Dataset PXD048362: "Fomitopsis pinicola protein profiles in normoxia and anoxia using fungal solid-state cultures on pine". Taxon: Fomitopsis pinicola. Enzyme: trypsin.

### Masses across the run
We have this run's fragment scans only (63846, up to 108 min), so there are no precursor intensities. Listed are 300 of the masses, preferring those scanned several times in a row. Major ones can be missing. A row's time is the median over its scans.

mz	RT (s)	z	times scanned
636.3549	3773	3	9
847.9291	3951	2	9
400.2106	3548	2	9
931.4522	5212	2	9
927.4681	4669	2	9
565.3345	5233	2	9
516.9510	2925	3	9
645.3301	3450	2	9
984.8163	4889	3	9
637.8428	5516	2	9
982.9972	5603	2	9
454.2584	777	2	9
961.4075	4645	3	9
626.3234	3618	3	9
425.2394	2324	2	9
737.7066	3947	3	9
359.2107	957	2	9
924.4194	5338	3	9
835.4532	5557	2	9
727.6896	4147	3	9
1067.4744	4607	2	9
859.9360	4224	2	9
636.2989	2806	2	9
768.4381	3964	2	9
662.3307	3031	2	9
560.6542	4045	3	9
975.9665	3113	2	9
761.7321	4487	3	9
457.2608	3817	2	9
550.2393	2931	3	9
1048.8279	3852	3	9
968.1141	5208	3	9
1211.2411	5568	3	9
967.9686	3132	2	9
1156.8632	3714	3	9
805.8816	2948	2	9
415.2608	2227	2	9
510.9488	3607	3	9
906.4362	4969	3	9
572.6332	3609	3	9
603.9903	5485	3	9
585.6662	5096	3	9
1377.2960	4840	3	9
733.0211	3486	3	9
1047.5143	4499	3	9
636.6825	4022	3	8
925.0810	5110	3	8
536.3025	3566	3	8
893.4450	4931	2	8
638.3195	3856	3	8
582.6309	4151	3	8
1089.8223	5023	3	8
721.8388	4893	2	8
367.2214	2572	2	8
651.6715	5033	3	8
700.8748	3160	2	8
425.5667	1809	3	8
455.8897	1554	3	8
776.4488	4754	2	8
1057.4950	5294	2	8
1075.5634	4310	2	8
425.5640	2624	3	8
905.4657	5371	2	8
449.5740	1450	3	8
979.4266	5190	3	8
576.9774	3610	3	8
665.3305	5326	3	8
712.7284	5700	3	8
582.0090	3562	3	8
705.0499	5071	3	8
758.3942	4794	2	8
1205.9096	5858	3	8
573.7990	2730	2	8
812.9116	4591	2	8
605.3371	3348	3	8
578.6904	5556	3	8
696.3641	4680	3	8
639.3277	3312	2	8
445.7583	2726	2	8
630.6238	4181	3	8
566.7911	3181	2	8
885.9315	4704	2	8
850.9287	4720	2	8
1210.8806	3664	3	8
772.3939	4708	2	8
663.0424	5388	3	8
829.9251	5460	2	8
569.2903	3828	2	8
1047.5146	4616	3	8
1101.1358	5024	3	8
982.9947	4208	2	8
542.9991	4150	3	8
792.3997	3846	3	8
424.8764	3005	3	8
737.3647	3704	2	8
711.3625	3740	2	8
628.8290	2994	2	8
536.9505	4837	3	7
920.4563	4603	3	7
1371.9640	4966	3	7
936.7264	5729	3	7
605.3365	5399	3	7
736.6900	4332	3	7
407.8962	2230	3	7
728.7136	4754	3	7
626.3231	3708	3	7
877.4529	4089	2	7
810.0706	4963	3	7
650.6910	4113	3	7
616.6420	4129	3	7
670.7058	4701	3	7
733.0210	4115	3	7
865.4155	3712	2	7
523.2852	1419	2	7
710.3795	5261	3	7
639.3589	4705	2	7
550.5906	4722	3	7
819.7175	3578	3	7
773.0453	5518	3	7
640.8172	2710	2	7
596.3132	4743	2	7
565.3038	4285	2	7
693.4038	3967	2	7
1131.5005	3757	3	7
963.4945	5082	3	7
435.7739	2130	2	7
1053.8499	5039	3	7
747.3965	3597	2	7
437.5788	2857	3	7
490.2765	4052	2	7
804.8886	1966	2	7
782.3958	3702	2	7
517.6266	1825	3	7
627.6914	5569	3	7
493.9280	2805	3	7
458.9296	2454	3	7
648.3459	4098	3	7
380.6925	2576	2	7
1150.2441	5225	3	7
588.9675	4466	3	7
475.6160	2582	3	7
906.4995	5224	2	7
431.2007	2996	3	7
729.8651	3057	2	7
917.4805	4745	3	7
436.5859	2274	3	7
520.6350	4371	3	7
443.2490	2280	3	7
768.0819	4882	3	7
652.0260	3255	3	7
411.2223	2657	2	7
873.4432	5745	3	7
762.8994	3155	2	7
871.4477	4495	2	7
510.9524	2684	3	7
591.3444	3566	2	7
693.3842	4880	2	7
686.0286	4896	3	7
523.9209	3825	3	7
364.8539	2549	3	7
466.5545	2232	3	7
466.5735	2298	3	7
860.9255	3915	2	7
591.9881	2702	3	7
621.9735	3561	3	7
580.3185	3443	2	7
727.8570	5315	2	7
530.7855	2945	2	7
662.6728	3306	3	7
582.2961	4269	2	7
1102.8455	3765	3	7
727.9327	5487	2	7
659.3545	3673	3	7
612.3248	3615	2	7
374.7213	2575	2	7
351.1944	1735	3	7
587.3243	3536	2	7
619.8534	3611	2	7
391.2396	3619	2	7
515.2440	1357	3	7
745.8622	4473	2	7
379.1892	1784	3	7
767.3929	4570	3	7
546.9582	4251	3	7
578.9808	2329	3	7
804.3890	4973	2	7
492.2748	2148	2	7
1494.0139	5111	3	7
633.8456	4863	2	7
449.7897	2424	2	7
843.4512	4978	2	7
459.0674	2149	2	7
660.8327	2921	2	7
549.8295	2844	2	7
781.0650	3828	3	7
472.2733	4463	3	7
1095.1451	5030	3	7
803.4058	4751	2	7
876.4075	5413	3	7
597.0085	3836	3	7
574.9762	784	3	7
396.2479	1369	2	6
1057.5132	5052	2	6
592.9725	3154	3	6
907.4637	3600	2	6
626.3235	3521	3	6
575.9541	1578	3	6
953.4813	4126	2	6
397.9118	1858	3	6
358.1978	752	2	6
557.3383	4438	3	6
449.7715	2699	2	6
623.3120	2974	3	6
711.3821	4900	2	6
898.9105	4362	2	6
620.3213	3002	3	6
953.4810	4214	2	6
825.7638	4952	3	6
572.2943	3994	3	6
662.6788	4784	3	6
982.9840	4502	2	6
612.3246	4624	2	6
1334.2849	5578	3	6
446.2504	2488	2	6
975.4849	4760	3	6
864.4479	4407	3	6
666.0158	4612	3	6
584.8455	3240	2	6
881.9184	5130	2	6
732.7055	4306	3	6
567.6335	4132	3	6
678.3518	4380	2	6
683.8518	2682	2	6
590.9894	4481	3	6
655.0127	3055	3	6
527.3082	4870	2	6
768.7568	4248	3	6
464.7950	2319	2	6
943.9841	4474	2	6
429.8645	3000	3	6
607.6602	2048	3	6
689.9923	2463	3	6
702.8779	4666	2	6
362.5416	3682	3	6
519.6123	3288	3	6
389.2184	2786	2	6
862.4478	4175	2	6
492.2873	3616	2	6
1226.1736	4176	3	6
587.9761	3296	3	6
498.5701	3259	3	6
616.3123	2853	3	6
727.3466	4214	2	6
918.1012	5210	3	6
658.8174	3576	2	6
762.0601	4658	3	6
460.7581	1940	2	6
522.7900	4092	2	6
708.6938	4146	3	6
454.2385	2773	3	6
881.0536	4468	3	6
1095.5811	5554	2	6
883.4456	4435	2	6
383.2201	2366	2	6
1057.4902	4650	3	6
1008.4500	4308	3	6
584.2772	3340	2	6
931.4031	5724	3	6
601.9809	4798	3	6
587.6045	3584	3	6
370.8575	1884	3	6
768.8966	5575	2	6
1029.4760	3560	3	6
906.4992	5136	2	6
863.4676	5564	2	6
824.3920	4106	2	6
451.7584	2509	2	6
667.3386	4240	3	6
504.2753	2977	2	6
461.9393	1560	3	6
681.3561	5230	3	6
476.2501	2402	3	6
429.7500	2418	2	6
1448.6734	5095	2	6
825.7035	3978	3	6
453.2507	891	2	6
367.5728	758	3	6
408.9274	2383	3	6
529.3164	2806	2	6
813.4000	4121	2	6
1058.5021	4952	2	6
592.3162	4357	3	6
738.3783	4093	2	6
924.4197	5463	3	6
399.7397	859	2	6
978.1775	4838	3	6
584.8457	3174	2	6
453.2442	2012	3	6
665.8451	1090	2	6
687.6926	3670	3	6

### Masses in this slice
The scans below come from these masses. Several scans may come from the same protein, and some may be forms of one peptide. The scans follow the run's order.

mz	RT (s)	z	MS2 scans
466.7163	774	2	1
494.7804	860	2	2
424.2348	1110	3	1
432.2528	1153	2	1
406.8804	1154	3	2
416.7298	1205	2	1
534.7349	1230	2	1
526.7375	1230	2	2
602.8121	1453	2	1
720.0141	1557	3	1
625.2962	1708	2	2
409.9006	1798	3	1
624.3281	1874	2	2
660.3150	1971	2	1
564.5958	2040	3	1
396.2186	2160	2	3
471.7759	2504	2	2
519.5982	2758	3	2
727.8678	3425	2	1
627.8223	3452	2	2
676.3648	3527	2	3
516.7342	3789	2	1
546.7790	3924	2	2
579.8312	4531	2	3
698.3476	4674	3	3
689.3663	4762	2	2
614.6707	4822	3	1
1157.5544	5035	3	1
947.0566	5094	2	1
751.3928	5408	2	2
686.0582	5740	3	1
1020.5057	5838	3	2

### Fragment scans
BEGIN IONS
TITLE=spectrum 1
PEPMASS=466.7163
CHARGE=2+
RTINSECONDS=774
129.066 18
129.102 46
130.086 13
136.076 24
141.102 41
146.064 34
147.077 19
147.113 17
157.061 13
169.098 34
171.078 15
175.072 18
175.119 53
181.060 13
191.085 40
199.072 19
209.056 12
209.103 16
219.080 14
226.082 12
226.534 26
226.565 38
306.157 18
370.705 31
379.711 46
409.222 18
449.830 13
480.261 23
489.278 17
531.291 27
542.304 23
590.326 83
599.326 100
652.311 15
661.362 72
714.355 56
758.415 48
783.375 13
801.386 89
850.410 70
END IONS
What each peak is:
175.119: y1
542.304: y5
599.326: y6
714.355: y7
801.386: y8
219.080: b2
783.375: y8-H2O
191.085: a2
Rank 1: MSDGPNGVR
Probability: 0.99
Source protein: beta-glucosidase (FOMPIDRAFT_100966, S8DXL7, Fomitopsis schrenkii)

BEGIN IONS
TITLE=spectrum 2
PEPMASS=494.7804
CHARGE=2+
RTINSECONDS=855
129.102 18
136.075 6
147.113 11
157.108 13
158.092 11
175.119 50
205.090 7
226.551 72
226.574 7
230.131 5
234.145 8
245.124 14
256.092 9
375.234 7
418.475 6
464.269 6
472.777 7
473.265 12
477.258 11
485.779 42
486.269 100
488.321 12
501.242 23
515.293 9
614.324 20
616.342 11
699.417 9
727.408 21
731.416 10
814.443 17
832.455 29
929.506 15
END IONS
What each peak is:
175.119: y1
375.234: y3
488.321: y4
731.416: y6
832.455: y7
501.242: b4
614.324: b5
727.408: b6
814.443: b7
157.108: y1-H2O
158.092: y1-NH3
245.124: y2-NH3
699.417: a6
485.779: p-H2O²⁺
486.269: p-NH3²⁺
Rank 1: RTNELISR
Probability: 0.99
Source protein: beta-glucosidase (FOMPIDRAFT_100966, S8DXL7, Fomitopsis schrenkii)

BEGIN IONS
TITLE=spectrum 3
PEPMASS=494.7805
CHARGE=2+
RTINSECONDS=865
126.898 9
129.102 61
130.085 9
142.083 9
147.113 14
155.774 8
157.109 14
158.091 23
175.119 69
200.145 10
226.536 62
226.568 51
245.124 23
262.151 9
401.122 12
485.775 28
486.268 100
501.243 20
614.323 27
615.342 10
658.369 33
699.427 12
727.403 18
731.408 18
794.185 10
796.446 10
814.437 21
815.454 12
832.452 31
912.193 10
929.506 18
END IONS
Same precursor as scan 2 and at about the same time. Shared peaks include scan 2's b4, b5, b6, b7, y1, y6 and y7.
What each peak is:
175.119: y1
262.151: y2
731.408: y6
832.452: y7
501.243: b4
614.323: b5
727.403: b6
814.437: b7
157.109: y1-H2O
158.091: y1-NH3
245.124: y2-NH3
796.446: b7-H2O
485.775: p-H2O²⁺
486.268: p-NH3²⁺
Rank 1: RTNELISR
Probability: 0.99
Source protein: beta-glucosidase (FOMPIDRAFT_100966, S8DXL7, Fomitopsis schrenkii)

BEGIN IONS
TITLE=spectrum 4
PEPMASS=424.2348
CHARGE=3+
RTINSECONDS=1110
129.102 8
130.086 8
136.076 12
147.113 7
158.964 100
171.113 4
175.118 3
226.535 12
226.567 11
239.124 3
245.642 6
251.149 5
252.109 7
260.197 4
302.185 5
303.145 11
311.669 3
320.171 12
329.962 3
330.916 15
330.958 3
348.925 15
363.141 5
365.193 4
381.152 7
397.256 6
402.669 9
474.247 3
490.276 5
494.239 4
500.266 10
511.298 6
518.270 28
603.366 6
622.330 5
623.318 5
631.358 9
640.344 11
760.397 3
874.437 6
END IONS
What each peak is:
147.113: y1
260.197: y2
397.256: y3
511.298: y4
640.344: y5
320.171: b2
518.270: b4
631.358: b5
760.397: b6
874.437: b7
129.102: y1-H2O
130.086: y1-NH3
622.330: y5-H2O
623.318: y5-NH3
311.669: y5-H2O²⁺
303.145: b2-NH3
500.266: b4-H2O
490.276: a4
603.366: a5
363.141: int(ENH-H2O)
365.193: int(NHL)
381.152: int(ENH)
494.239: int(LENH)
136.076: Y immonium
Rank 1: YRPTLENHLK
Probability: 0.99
Source protein: beta-glucosidase (FOMPIDRAFT_100966, S8DXL7, Fomitopsis schrenkii)

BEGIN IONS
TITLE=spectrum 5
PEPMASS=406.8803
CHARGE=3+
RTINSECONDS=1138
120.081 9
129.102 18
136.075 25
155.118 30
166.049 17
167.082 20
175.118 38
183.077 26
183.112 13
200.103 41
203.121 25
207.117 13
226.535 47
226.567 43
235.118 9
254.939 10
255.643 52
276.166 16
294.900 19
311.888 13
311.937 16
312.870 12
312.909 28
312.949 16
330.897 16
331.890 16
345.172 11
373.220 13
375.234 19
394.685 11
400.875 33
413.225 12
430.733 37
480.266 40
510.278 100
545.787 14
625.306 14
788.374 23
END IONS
What each peak is:
175.118: y1
276.166: y2
375.234: y3
373.220: y6²⁺
430.733: y7²⁺
480.266: y8²⁺
545.787: y9²⁺
400.875: p-H2O³⁺
Rank 1: QMVDRDVVTR
Probability: 0.99
Source protein: Uncharacterized protein (FOMPIDRAFT_1022756, S8FMQ8, Fomitopsis schrenkii)
Apparently also in the isolation window: AQVMYDPHTR [z=3] - b2 200.103, y3 413.225, y4 510.278, y5 625.306, y6 788.374

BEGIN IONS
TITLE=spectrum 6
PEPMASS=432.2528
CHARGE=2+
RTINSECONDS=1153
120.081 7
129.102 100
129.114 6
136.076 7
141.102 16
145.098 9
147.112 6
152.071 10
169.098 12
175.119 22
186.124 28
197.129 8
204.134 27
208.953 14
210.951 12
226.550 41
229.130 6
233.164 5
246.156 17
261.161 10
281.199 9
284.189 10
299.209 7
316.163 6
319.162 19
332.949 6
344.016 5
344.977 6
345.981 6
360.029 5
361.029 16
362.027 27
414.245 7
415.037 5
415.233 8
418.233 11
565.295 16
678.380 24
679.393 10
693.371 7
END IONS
What each peak is:
147.112: y1
204.134: y2
319.162: y3
418.233: y4
565.295: y5
678.380: y6
186.124: b2
299.209: b3
129.102: y1-H2O
169.098: b2-NH3
281.199: b3-H2O
120.081: F immonium
Rank 1: GKLFVDGK
Probability: 0.99
Source protein: beta-glucosidase (FOMPIDRAFT_100966, S8DXL7, Fomitopsis schrenkii)

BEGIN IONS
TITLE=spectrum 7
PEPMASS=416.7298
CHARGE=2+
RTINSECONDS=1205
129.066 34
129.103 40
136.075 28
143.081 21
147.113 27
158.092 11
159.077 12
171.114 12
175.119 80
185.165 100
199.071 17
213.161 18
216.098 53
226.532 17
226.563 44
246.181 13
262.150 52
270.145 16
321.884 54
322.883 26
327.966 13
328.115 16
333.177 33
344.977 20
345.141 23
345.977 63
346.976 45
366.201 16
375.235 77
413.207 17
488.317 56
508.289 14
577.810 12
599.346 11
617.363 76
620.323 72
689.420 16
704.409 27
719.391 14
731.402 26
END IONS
Relative to scan 2, this peptide measures about 156.10 Da lighter. Recurring here: that scan's y1, y3, y4 and y6. Shifted by that mass: that scan's b4 to 345.141 (b3 here).
What each peak is:
175.119: y1
262.150: y2
375.235: y3
488.317: y4
617.363: y5
731.402: y6
366.201: y6²⁺
216.098: b2
345.141: b3
158.092: y1-NH3
599.346: y5-H2O
199.071: b2-NH3
328.115: b3-NH3
Rank 1: TNELISR
Probability: 0.99
Source protein: beta-glucosidase (FOMPIDRAFT_100966, S8DXL7, Fomitopsis schrenkii)

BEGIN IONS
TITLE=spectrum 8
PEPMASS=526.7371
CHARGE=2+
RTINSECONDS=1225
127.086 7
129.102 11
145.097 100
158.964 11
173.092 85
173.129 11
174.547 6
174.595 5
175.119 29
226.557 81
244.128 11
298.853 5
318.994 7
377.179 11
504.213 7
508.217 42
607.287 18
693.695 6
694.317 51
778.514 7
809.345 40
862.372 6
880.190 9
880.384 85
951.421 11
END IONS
What each peak is:
175.119: y1
377.179: y3
508.217: y4
607.287: y5
694.317: y6
809.345: y7
880.384: y8
951.421: y9
173.092: b2
244.128: b3
862.372: y8-H2O
145.097: a2
Rank 1: TAADSVMSDR
Probability: 0.99
Source protein: beta-glucosidase (FOMPIDRAFT_100966, S8DXL7, Fomitopsis schrenkii)

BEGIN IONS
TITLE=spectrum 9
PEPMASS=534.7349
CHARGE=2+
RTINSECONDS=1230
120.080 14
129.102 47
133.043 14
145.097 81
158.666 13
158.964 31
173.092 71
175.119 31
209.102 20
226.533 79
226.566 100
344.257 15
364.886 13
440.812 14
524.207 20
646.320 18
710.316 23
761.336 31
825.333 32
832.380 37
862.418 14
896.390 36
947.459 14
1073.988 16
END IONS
Against scan 8, the neutral mass is about 16.00 Da heavier. Shared peaks include that scan's b2 and y1. Moved by the same mass: scan 8's y4 to 524.207, y6 to 710.316, y7 to 825.333, y8 to 896.390.
What each peak is:
175.119: y1
524.207: y4
710.316: y6
825.333: y7
896.390: y8
173.092: b2
646.320: y6-CH4SO
832.380: y8-CH4SO
145.097: a2
Rank 1: TAADSVM[+15.9949]SDR
Probability: 0.99
Source protein: beta-glucosidase (FOMPIDRAFT_100966, S8DXL7, Fomitopsis schrenkii)

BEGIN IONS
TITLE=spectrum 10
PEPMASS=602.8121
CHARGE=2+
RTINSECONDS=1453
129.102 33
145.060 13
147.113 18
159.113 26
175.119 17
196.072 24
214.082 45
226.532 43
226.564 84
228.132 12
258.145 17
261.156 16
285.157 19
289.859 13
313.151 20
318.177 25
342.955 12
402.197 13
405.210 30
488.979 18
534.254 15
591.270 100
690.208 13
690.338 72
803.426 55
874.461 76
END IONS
What each peak is:
147.113: y1
261.156: y3
318.177: y4
405.210: y5
534.254: y6
591.270: y7
690.338: y8
803.426: y9
874.461: y10
145.060: b2
402.197: b5
129.102: y1-H2O
214.082: b3-H2O
313.151: b4-H2O
258.145: int(SVA)
Rank 1: GSSVALVGESGGGK
Probability: 0.99
Source protein: Uncharacterized protein (FOMPIDRAFT_1022756, S8FMQ8, Fomitopsis schrenkii)

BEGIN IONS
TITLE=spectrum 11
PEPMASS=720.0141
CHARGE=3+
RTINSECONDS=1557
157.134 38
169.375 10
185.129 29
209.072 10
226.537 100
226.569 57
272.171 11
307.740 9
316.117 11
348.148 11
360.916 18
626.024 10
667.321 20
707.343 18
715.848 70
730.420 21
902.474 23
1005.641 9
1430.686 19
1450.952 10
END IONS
What each peak is:
272.171: y2
730.420: y7
902.474: y9
667.321: y13²⁺
1430.686: y14
715.848: y14²⁺
185.129: b2
157.134: a2
316.117: int(EDA)
Rank 1: ALEEDAVPSNTEGDAATSKPR
Probability: 0.90
Source protein: Beta-trefoil DNA-binding domain-containing protein (FOMPIDRAFT_1141437, S8EFX7, Fomitopsis schrenkii)

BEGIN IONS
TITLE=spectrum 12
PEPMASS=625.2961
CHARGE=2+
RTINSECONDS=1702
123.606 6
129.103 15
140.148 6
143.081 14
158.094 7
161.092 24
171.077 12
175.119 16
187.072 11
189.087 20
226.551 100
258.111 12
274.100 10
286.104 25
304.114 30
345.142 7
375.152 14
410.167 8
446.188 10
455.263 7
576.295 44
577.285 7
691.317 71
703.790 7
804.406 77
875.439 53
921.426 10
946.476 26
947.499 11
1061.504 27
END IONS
What each peak is:
175.119: y1
576.295: y5
691.317: y6
804.406: y7
875.439: y8
946.476: y9
1061.504: y10
189.087: b2
304.114: b3
375.152: b4
446.188: b5
158.094: y1-NH3
171.077: b2-H2O
286.104: b3-H2O
161.092: a2
143.081: int(AA)
187.072: int(DA)
345.142: int(SDAA)
Rank 1: TSDAALDAC[+57.0215]VAR
Probability: 0.99
Source protein: beta-glucosidase (FOMPIDRAFT_100966, S8DXL7, Fomitopsis schrenkii)

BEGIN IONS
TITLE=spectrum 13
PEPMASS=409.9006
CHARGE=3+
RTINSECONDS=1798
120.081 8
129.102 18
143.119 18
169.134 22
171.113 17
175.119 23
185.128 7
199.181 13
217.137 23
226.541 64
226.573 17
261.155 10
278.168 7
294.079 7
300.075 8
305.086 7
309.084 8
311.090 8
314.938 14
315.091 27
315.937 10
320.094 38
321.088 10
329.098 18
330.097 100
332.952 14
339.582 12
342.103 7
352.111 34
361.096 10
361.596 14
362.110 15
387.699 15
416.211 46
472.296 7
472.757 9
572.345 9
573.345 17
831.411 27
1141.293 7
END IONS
What each peak is:
175.119: y1
387.699: y6²⁺
831.411: y7
416.211: y7²⁺
472.757: y8²⁺
171.113: b2
143.119: a2
Rank 1: VALIGPNMKER
Probability: 0.99
Source protein: beta-glucosidase (FOMPIDRAFT_100966, S8DXL7, Fomitopsis schrenkii)

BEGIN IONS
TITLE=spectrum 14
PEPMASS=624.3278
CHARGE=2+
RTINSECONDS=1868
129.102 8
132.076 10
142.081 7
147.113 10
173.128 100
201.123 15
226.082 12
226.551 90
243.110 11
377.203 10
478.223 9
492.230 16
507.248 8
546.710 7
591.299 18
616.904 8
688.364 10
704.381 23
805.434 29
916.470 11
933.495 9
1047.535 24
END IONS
What each peak is:
147.113: y1
377.203: y3
492.230: y4
591.299: y5
704.381: y6
805.434: y7
933.495: y8
1047.535: y9
201.123: b2
129.102: y1-H2O
916.470: y8-NH3
173.128: a2
243.110: int(NQ)
Rank 1: SINQTLVDTEK
Probability: 0.99
Source protein: Uncharacterized protein (FOMPIDRAFT_1022756, S8FMQ8, Fomitopsis schrenkii)

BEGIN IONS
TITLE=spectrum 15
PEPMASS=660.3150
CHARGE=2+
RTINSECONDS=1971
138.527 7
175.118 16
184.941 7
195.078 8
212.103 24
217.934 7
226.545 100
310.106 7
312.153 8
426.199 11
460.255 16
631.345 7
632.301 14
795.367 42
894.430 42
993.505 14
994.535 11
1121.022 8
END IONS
What each peak is:
175.118: y1
460.255: y4
632.301: y6
795.367: y7
894.430: y8
993.505: y9
212.103: b2
426.199: b4
195.078: b2-NH3
310.106: b3-NH3
312.153: int(PDV)
Rank 1: NPDVVYGDGVER
Probability: 0.99
Source protein: beta-glucosidase (FOMPIDRAFT_100966, S8DXL7, Fomitopsis schrenkii)

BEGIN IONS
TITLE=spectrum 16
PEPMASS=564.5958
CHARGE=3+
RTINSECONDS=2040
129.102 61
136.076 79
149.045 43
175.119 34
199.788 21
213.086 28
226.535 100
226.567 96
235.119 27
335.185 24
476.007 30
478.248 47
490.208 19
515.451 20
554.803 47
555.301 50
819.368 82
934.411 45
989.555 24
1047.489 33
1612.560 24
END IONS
What each peak is:
175.119: y1
478.248: y4
819.368: y7
934.411: y8
1047.489: y9
Rank 1: LGGC[+57.0215]EKIDPDEAMTR
Probability: 0.90
Source protein: beta-glucosidase (FOMPIDRAFT_100966, S8DXL7, Fomitopsis schrenkii)

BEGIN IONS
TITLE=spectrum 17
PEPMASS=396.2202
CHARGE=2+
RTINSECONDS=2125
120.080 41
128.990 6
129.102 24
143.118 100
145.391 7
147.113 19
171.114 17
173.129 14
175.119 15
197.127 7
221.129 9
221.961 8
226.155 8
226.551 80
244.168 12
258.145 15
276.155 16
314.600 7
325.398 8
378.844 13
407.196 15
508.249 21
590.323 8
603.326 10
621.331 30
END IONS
What each peak is:
147.113: y1
276.155: y2
407.196: y3
508.249: y4
621.331: y5
171.114: b2
129.102: y1-H2O
258.145: y2-H2O
603.326: y5-H2O
143.118: a2
Rank 1: GLLTMEK
Probability: 0.95
Source protein: beta-glucosidase (FOMPIDRAFT_100966, S8DXL7, Fomitopsis schrenkii)

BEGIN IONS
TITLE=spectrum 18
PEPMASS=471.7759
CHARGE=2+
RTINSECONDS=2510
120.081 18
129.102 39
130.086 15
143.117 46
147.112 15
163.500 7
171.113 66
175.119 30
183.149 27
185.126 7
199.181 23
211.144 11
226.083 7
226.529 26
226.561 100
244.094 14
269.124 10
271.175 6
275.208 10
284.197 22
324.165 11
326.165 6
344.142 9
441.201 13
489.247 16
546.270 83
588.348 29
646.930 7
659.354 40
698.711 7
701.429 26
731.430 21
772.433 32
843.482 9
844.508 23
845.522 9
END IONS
What each peak is:
147.112: y1
489.247: y4
546.270: y5
659.354: y6
772.433: y7
843.482: y8
171.113: b2
284.197: b3
129.102: y1-H2O
130.086: y1-NH3
143.117: a2
269.124: int(GPN)
Rank 1: VALIGPNMK
Probability: 0.99
Source protein: beta-glucosidase (FOMPIDRAFT_100966, S8DXL7, Fomitopsis schrenkii)

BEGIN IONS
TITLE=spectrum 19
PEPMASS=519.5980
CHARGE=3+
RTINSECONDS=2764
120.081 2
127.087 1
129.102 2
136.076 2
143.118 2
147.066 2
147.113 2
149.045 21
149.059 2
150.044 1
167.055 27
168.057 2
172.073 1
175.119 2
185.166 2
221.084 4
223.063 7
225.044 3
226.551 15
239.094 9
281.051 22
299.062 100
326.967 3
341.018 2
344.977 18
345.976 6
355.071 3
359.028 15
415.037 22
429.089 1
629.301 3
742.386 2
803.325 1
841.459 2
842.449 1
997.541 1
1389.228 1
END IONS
What each peak is:
175.119: y1
629.301: y5
742.386: y6
841.459: y7
997.541: y9
172.073: b3
120.081: F immonium
Rank 1: GGGGPSFGVVIESTHR
Probability: 0.90
Source protein: FAD-binding PCMH-type domain-containing protein (FOMPIDRAFT_1045016, S8FX77, Fomitopsis schrenkii)

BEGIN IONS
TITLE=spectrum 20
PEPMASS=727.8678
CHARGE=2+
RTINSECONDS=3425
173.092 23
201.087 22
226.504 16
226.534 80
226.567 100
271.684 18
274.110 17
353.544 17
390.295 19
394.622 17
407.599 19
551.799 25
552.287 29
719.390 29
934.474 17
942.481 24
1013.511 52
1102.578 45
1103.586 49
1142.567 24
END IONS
What each peak is:
942.481: y7
1013.511: y8
201.087: b2
173.092: a2
Rank 1: EAIQAYQALEYR
Probability: 0.90
Source protein: Uncharacterized protein (FOMPIDRAFT_1022756, S8FMQ8, Fomitopsis schrenkii)

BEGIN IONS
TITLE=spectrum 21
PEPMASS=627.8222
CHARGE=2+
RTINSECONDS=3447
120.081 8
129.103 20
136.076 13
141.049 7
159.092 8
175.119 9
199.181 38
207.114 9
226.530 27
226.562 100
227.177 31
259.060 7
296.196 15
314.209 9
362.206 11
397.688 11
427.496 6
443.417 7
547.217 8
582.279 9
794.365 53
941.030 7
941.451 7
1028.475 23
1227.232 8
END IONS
What each peak is:
362.206: y3
582.279: y5
794.365: y7
397.688: y7²⁺
941.451: y8
1028.475: y9
227.177: b2
314.209: b3
129.103: y1-H2O
296.196: b3-H2O
199.181: a2
547.217: int(PDGYN)
120.081: F immonium
136.076: Y immonium
Rank 1: IISFPDGYNTK
Probability: 0.99
Source protein: Uncharacterized protein (FOMPIDRAFT_1022756, S8FMQ8, Fomitopsis schrenkii)

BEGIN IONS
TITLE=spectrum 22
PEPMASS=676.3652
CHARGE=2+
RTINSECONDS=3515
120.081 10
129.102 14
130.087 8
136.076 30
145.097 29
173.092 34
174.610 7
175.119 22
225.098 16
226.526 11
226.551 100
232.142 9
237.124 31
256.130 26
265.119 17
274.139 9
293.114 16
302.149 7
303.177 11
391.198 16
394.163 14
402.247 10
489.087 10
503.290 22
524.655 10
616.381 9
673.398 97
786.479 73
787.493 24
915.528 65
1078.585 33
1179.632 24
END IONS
What each peak is:
175.119: y1
232.142: y2
303.177: y3
402.247: y4
503.290: y5
616.381: y6
673.398: y7
786.479: y8
915.528: y9
1078.585: y10
1179.632: y11
173.092: b2
274.139: b3
256.130: b3-H2O
145.097: a2
237.124: int(TY-CO)
265.119: int(TY)
293.114: int(YE)
394.163: int(TYE)
136.076: Y immonium
Rank 1: TATYELGLTVAGR
Probability: 0.99
Source protein: beta-glucosidase (FOMPIDRAFT_100966, S8DXL7, Fomitopsis schrenkii)

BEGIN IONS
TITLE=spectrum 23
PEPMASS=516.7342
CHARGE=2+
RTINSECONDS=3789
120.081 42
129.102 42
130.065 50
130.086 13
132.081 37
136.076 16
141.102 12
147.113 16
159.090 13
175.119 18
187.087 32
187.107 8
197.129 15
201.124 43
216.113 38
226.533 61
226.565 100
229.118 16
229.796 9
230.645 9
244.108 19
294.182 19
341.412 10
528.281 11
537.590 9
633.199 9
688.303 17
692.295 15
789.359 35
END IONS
What each peak is:
147.113: y1
294.182: y2
528.281: y4
789.359: y6
244.108: b2
129.102: y1-H2O
130.086: y1-NH3
216.113: a2
120.081: F immonium
159.090: W immonium
Rank 1: GWTC[+57.0215]SFFK
Probability: 0.99
Source protein: beta-glucosidase (FOMPIDRAFT_100966, S8DXL7, Fomitopsis schrenkii)

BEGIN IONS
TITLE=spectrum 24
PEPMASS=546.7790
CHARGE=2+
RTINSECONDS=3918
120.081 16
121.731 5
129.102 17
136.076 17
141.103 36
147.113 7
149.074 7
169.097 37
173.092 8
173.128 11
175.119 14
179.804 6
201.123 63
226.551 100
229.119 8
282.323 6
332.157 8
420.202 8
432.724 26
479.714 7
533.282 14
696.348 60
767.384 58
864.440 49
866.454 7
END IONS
What each peak is:
175.119: y1
420.202: y3
533.282: y4
696.348: y5
767.384: y6
864.440: y7
432.724: y7²⁺
229.119: b2
201.123: a2
141.103: int(PA-CO)
169.097: int(PA)
136.076: Y immonium
Rank 1: DIPAYLNMR
Probability: 0.99
Source protein: beta-glucosidase (FOMPIDRAFT_100966, S8DXL7, Fomitopsis schrenkii)

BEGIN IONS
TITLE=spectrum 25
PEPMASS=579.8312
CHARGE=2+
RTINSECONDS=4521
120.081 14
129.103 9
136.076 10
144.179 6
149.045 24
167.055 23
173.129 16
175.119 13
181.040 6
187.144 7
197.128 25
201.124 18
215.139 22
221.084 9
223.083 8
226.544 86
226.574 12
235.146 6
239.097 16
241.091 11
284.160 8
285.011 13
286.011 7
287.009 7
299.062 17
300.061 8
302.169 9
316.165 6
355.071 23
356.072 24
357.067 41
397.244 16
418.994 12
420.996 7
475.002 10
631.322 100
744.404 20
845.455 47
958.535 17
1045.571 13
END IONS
What each peak is:
175.119: y1
631.322: y5
316.165: y5²⁺
744.404: y6
845.455: y7
958.535: y8
1045.571: y9
201.124: b2
397.244: b4-H2O
173.129: a2
284.160: int(SLT-H2O)
302.169: int(SLT)
Rank 1: LSLTLPVMER
Probability: 0.99
Source protein: beta-glucosidase (FOMPIDRAFT_100966, S8DXL7, Fomitopsis schrenkii)

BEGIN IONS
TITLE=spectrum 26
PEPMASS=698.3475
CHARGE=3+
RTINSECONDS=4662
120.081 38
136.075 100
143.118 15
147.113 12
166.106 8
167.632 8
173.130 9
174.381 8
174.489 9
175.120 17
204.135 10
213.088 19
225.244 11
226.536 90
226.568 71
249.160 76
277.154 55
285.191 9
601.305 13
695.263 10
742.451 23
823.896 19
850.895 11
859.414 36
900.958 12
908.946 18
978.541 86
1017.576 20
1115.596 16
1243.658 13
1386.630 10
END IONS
What each peak is:
175.120: y1
978.541: y8
1115.596: y9
1243.658: y10
823.896: y13²⁺
859.414: y14²⁺
908.946: y15²⁺
277.154: b2
850.895: y14-NH3²⁺
249.160: a2
213.088: int(PD)
120.081: F immonium
136.075: Y immonium
Rank 1: YLVANEC[+57.0215]QHPDLFFALR
Probability: 0.90
Source protein: FAD-binding PCMH-type domain-containing protein (FOMPIDRAFT_1045016, S8FX77, Fomitopsis schrenkii)

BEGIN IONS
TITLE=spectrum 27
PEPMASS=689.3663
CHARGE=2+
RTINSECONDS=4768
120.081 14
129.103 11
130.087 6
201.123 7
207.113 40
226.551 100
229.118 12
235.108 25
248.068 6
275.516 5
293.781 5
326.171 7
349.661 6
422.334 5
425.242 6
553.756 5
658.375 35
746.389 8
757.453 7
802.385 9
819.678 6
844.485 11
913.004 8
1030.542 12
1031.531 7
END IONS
What each peak is:
658.375: y6
757.453: y7
844.485: y8
1030.542: y10
235.108: b2
129.103: y1-H2O
130.087: y1-NH3
207.113: a2
201.123: int(LD-CO)
229.118: int(LD)
326.171: int(PDL)
425.242: int(VPDL)
120.081: F immonium
Rank 1: SFLDASVPDLVSK
Probability: 0.90
Source protein: beta-glucosidase (FOMPIDRAFT_100966, S8DXL7, Fomitopsis schrenkii)

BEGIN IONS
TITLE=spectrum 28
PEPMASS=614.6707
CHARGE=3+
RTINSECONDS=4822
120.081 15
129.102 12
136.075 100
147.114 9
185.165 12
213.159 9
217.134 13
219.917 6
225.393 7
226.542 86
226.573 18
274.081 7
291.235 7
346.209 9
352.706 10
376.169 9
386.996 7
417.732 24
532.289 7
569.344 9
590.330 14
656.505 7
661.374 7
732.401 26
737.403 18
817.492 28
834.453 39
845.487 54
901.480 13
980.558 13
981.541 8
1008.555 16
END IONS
What each peak is:
147.114: y1
346.209: y3
590.330: y5
737.403: y6
834.453: y7
417.732: y7²⁺
569.344: b5
732.401: b6
845.487: b7
1008.555: b8
129.102: y1-H2O
817.492: a7
980.558: a8
376.169: int(PFM)
120.081: F immonium
136.075: Y immonium
Rank 1: ALREVYLYPFMLAQK
Probability: 0.99
Source protein: beta-glucosidase (FOMPIDRAFT_100966, S8DXL7, Fomitopsis schrenkii)

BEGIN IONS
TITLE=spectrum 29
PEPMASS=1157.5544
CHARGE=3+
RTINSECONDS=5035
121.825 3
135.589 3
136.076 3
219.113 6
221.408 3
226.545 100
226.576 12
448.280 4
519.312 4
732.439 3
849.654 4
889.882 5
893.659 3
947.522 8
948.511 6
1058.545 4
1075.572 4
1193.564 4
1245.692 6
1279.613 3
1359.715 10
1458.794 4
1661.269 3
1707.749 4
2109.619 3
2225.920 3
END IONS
What each peak is:
448.280: y4
519.312: y5
732.439: y7
947.522: y9
1075.572: y10
1245.692: y12
1359.715: y13
1458.794: y14
219.113: b2
1707.749: b16
889.882: b17²⁺
1058.545: y10-NH3
136.076: Y immonium
Rank 1: AFESFSEDPHLSGTMAAAYVNGLQSQNVASTIK
Probability: 0.90
Source protein: beta-glucosidase (FOMPIDRAFT_100966, S8DXL7, Fomitopsis schrenkii)

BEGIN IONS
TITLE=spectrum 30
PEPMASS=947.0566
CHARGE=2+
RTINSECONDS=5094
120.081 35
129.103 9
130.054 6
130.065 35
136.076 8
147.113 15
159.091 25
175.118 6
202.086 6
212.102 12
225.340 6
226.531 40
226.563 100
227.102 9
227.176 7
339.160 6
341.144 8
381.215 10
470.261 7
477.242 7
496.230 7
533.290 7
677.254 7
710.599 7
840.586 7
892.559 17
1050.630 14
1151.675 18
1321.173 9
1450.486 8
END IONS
What each peak is:
175.118: y1
892.559: y8
1050.630: y10
1151.675: y11
227.176: b2
Rank 1: IILSDSITGTPTPPLVIR
Probability: 0.90
Source protein: Beta-trefoil DNA-binding domain-containing protein (FOMPIDRAFT_1141437, S8EFX7, Fomitopsis schrenkii)

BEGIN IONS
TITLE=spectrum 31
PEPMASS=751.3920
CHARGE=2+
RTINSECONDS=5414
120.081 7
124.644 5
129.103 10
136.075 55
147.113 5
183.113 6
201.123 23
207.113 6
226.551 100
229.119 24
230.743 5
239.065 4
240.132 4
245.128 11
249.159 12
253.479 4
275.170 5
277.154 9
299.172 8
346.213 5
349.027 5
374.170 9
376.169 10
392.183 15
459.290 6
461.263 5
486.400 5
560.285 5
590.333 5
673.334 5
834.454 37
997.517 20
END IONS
Compared with scan 28, the neutral mass is about 340.22 Da lighter. The peaks in common include that scan's y1, y3, y5 and y7. Shifted by that mass: that scan's b5 to 229.119 (b2 here), b6 to 392.183 (b3 here).
What each peak is:
147.113: y1
275.170: y2
346.213: y3
459.290: y4
590.333: y5
834.454: y7
997.517: y8
229.119: b2
392.183: b3
129.103: y1-H2O
374.170: b3-H2O
201.123: a2
245.128: int(PF)
249.159: int(YL-CO)
277.154: int(YL)
376.169: int(PFM)
120.081: F immonium
136.075: Y immonium
Rank 1: EVYLYPFMLAQK
Probability: 0.99
Source protein: beta-glucosidase (FOMPIDRAFT_100966, S8DXL7, Fomitopsis schrenkii)

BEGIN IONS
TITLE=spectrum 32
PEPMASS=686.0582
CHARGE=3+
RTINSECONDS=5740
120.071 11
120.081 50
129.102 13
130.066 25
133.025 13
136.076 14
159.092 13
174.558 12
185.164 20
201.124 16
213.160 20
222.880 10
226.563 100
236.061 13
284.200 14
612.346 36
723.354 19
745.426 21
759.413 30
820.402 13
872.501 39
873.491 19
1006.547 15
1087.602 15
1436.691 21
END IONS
What each peak is:
745.426: y6
1087.602: y10
612.346: b5
759.413: b6
872.501: b7
129.102: y1-H2O
120.081: F immonium
159.092: W immonium
Rank 1: IRLNDFLPAGLTPTWTIK
Probability: 0.90
Source protein: beta-glucosidase (FOMPIDRAFT_100966, S8DXL7, Fomitopsis schrenkii)

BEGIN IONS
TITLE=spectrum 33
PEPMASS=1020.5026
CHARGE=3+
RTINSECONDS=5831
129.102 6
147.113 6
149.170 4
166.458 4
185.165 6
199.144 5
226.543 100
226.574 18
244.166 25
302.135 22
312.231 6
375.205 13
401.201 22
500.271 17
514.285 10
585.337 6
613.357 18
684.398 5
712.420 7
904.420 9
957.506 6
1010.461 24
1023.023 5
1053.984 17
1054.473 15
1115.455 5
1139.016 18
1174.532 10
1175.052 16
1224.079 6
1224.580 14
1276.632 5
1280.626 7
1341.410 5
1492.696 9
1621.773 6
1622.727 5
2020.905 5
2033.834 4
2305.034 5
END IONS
What each peak is:
147.113: y1
244.166: y2
375.205: y3
957.506: y8
1276.632: y11
1492.696: y13
1621.773: y14
904.420: y15²⁺
1010.461: y17²⁺
1053.984: y18²⁺
1139.016: y20²⁺
1174.532: y21²⁺
1224.079: y22²⁺
1280.626: y23²⁺
302.135: b3
401.201: b4
500.271: b5
613.357: b6
712.420: b7
129.102: y1-H2O
199.144: int(VV)
312.231: int(VVL)
1224.580: y22²⁺ iso1
Rank 1: SDVVVLVAGLSPDWESEGFDRPTLDMPK
Probability: 0.99
Source protein: beta-glucosidase (FOMPIDRAFT_100966, S8DXL7, Fomitopsis schrenkii)

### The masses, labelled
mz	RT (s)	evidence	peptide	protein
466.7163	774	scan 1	MSDGPNGVR	beta-glucosidase (S8DXL7)
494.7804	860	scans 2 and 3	RTNELISR	beta-glucosidase (S8DXL7)
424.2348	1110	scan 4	YRPTLENHLK	beta-glucosidase (S8DXL7)
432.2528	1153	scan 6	GKLFVDGK	beta-glucosidase (S8DXL7)
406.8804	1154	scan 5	QMVDRDVVTR	Uncharacterized protein (S8FMQ8)
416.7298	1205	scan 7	TNELISR	beta-glucosidase (S8DXL7)
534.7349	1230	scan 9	TAADSVM[+15.9949]SDR	beta-glucosidase (S8DXL7)
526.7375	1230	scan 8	TAADSVMSDR	beta-glucosidase (S8DXL7)
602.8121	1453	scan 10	GSSVALVGESGGGK	Uncharacterized protein (S8FMQ8)
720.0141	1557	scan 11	ALEEDAVPSNTEGDAATSKPR	Beta-trefoil DNA-binding domain-containing protein (S8EFX7)
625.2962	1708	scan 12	TSDAALDAC[+57.0215]VAR	beta-glucosidase (S8DXL7)
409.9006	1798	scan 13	VALIGPNMKER	beta-glucosidase (S8DXL7)
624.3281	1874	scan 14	SINQTLVDTEK	Uncharacterized protein (S8FMQ8)
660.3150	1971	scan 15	NPDVVYGDGVER	beta-glucosidase (S8DXL7)
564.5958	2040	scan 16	LGGC[+57.0215]EKIDPDEAMTR	beta-glucosidase (S8DXL7)
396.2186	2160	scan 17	GLLTMEK	beta-glucosidase (S8DXL7)
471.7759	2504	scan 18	VALIGPNMK	beta-glucosidase (S8DXL7)
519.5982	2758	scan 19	GGGGPSFGVVIESTHR	FAD-binding PCMH-type domain-containing protein (S8FX77)
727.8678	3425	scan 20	EAIQAYQALEYR	Uncharacterized protein (S8FMQ8)
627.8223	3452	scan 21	IISFPDGYNTK	Uncharacterized protein (S8FMQ8)
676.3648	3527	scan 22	TATYELGLTVAGR	beta-glucosidase (S8DXL7)
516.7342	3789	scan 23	GWTC[+57.0215]SFFK	beta-glucosidase (S8DXL7)
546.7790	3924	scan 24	DIPAYLNMR	beta-glucosidase (S8DXL7)
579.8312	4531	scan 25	LSLTLPVMER	beta-glucosidase (S8DXL7)
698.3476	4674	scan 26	YLVANEC[+57.0215]QHPDLFFALR	FAD-binding PCMH-type domain-containing protein (S8FX77)
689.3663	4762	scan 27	SFLDASVPDLVSK	beta-glucosidase (S8DXL7)
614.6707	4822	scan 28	ALREVYLYPFMLAQK	beta-glucosidase (S8DXL7)
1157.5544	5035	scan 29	AFESFSEDPHLSGTMAAAYVNGLQSQNVASTIK	beta-glucosidase (S8DXL7)
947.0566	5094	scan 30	IILSDSITGTPTPPLVIR	Beta-trefoil DNA-binding domain-containing protein (S8EFX7)
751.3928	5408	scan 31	EVYLYPFMLAQK	beta-glucosidase (S8DXL7)
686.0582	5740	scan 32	IRLNDFLPAGLTPTWTIK	beta-glucosidase (S8DXL7)
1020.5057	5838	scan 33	SDVVVLVAGLSPDWESEGFDRPTLDMPK	beta-glucosidase (S8DXL7)

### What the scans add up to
- Scans 1, 2, 3, 4, 6, 7, 8, 9, 12, 13, 15, 16, 17, 18, 22, 23, 24, 25, 27, 28, 29, 31, 32 and 33: 22 peptides of beta-glucosidase (FOMPIDRAFT_100966, S8DXL7, Fomitopsis schrenkii). These scans cover residues 7-19, 50-58, 121-153, 165-189, 272-283, 295-306, 347-357, 400-409, 416-423, 445-462, 465-492, 557-571, 579-614 and 671-689 of its 854 residues.
- Scans 5, 10, 14, 20 and 21: 5 peptides of Uncharacterized protein (FOMPIDRAFT_1022756, S8FMQ8, Fomitopsis schrenkii). These scans cover residues 468-477, 505-516, 580-590, 643-656 and 738-748 of its 1127 residues.
- Scans 11 and 30: 2 peptides of Beta-trefoil DNA-binding domain-containing protein (FOMPIDRAFT_1141437, S8EFX7, Fomitopsis schrenkii). These scans cover residues 364-381 and 625-645 of its 717 residues.
- Scans 19 and 26: 2 peptides of FAD-binding PCMH-type domain-containing protein (FOMPIDRAFT_1045016, S8FX77, Fomitopsis schrenkii). These scans cover residues 273-305 of its 578 residues.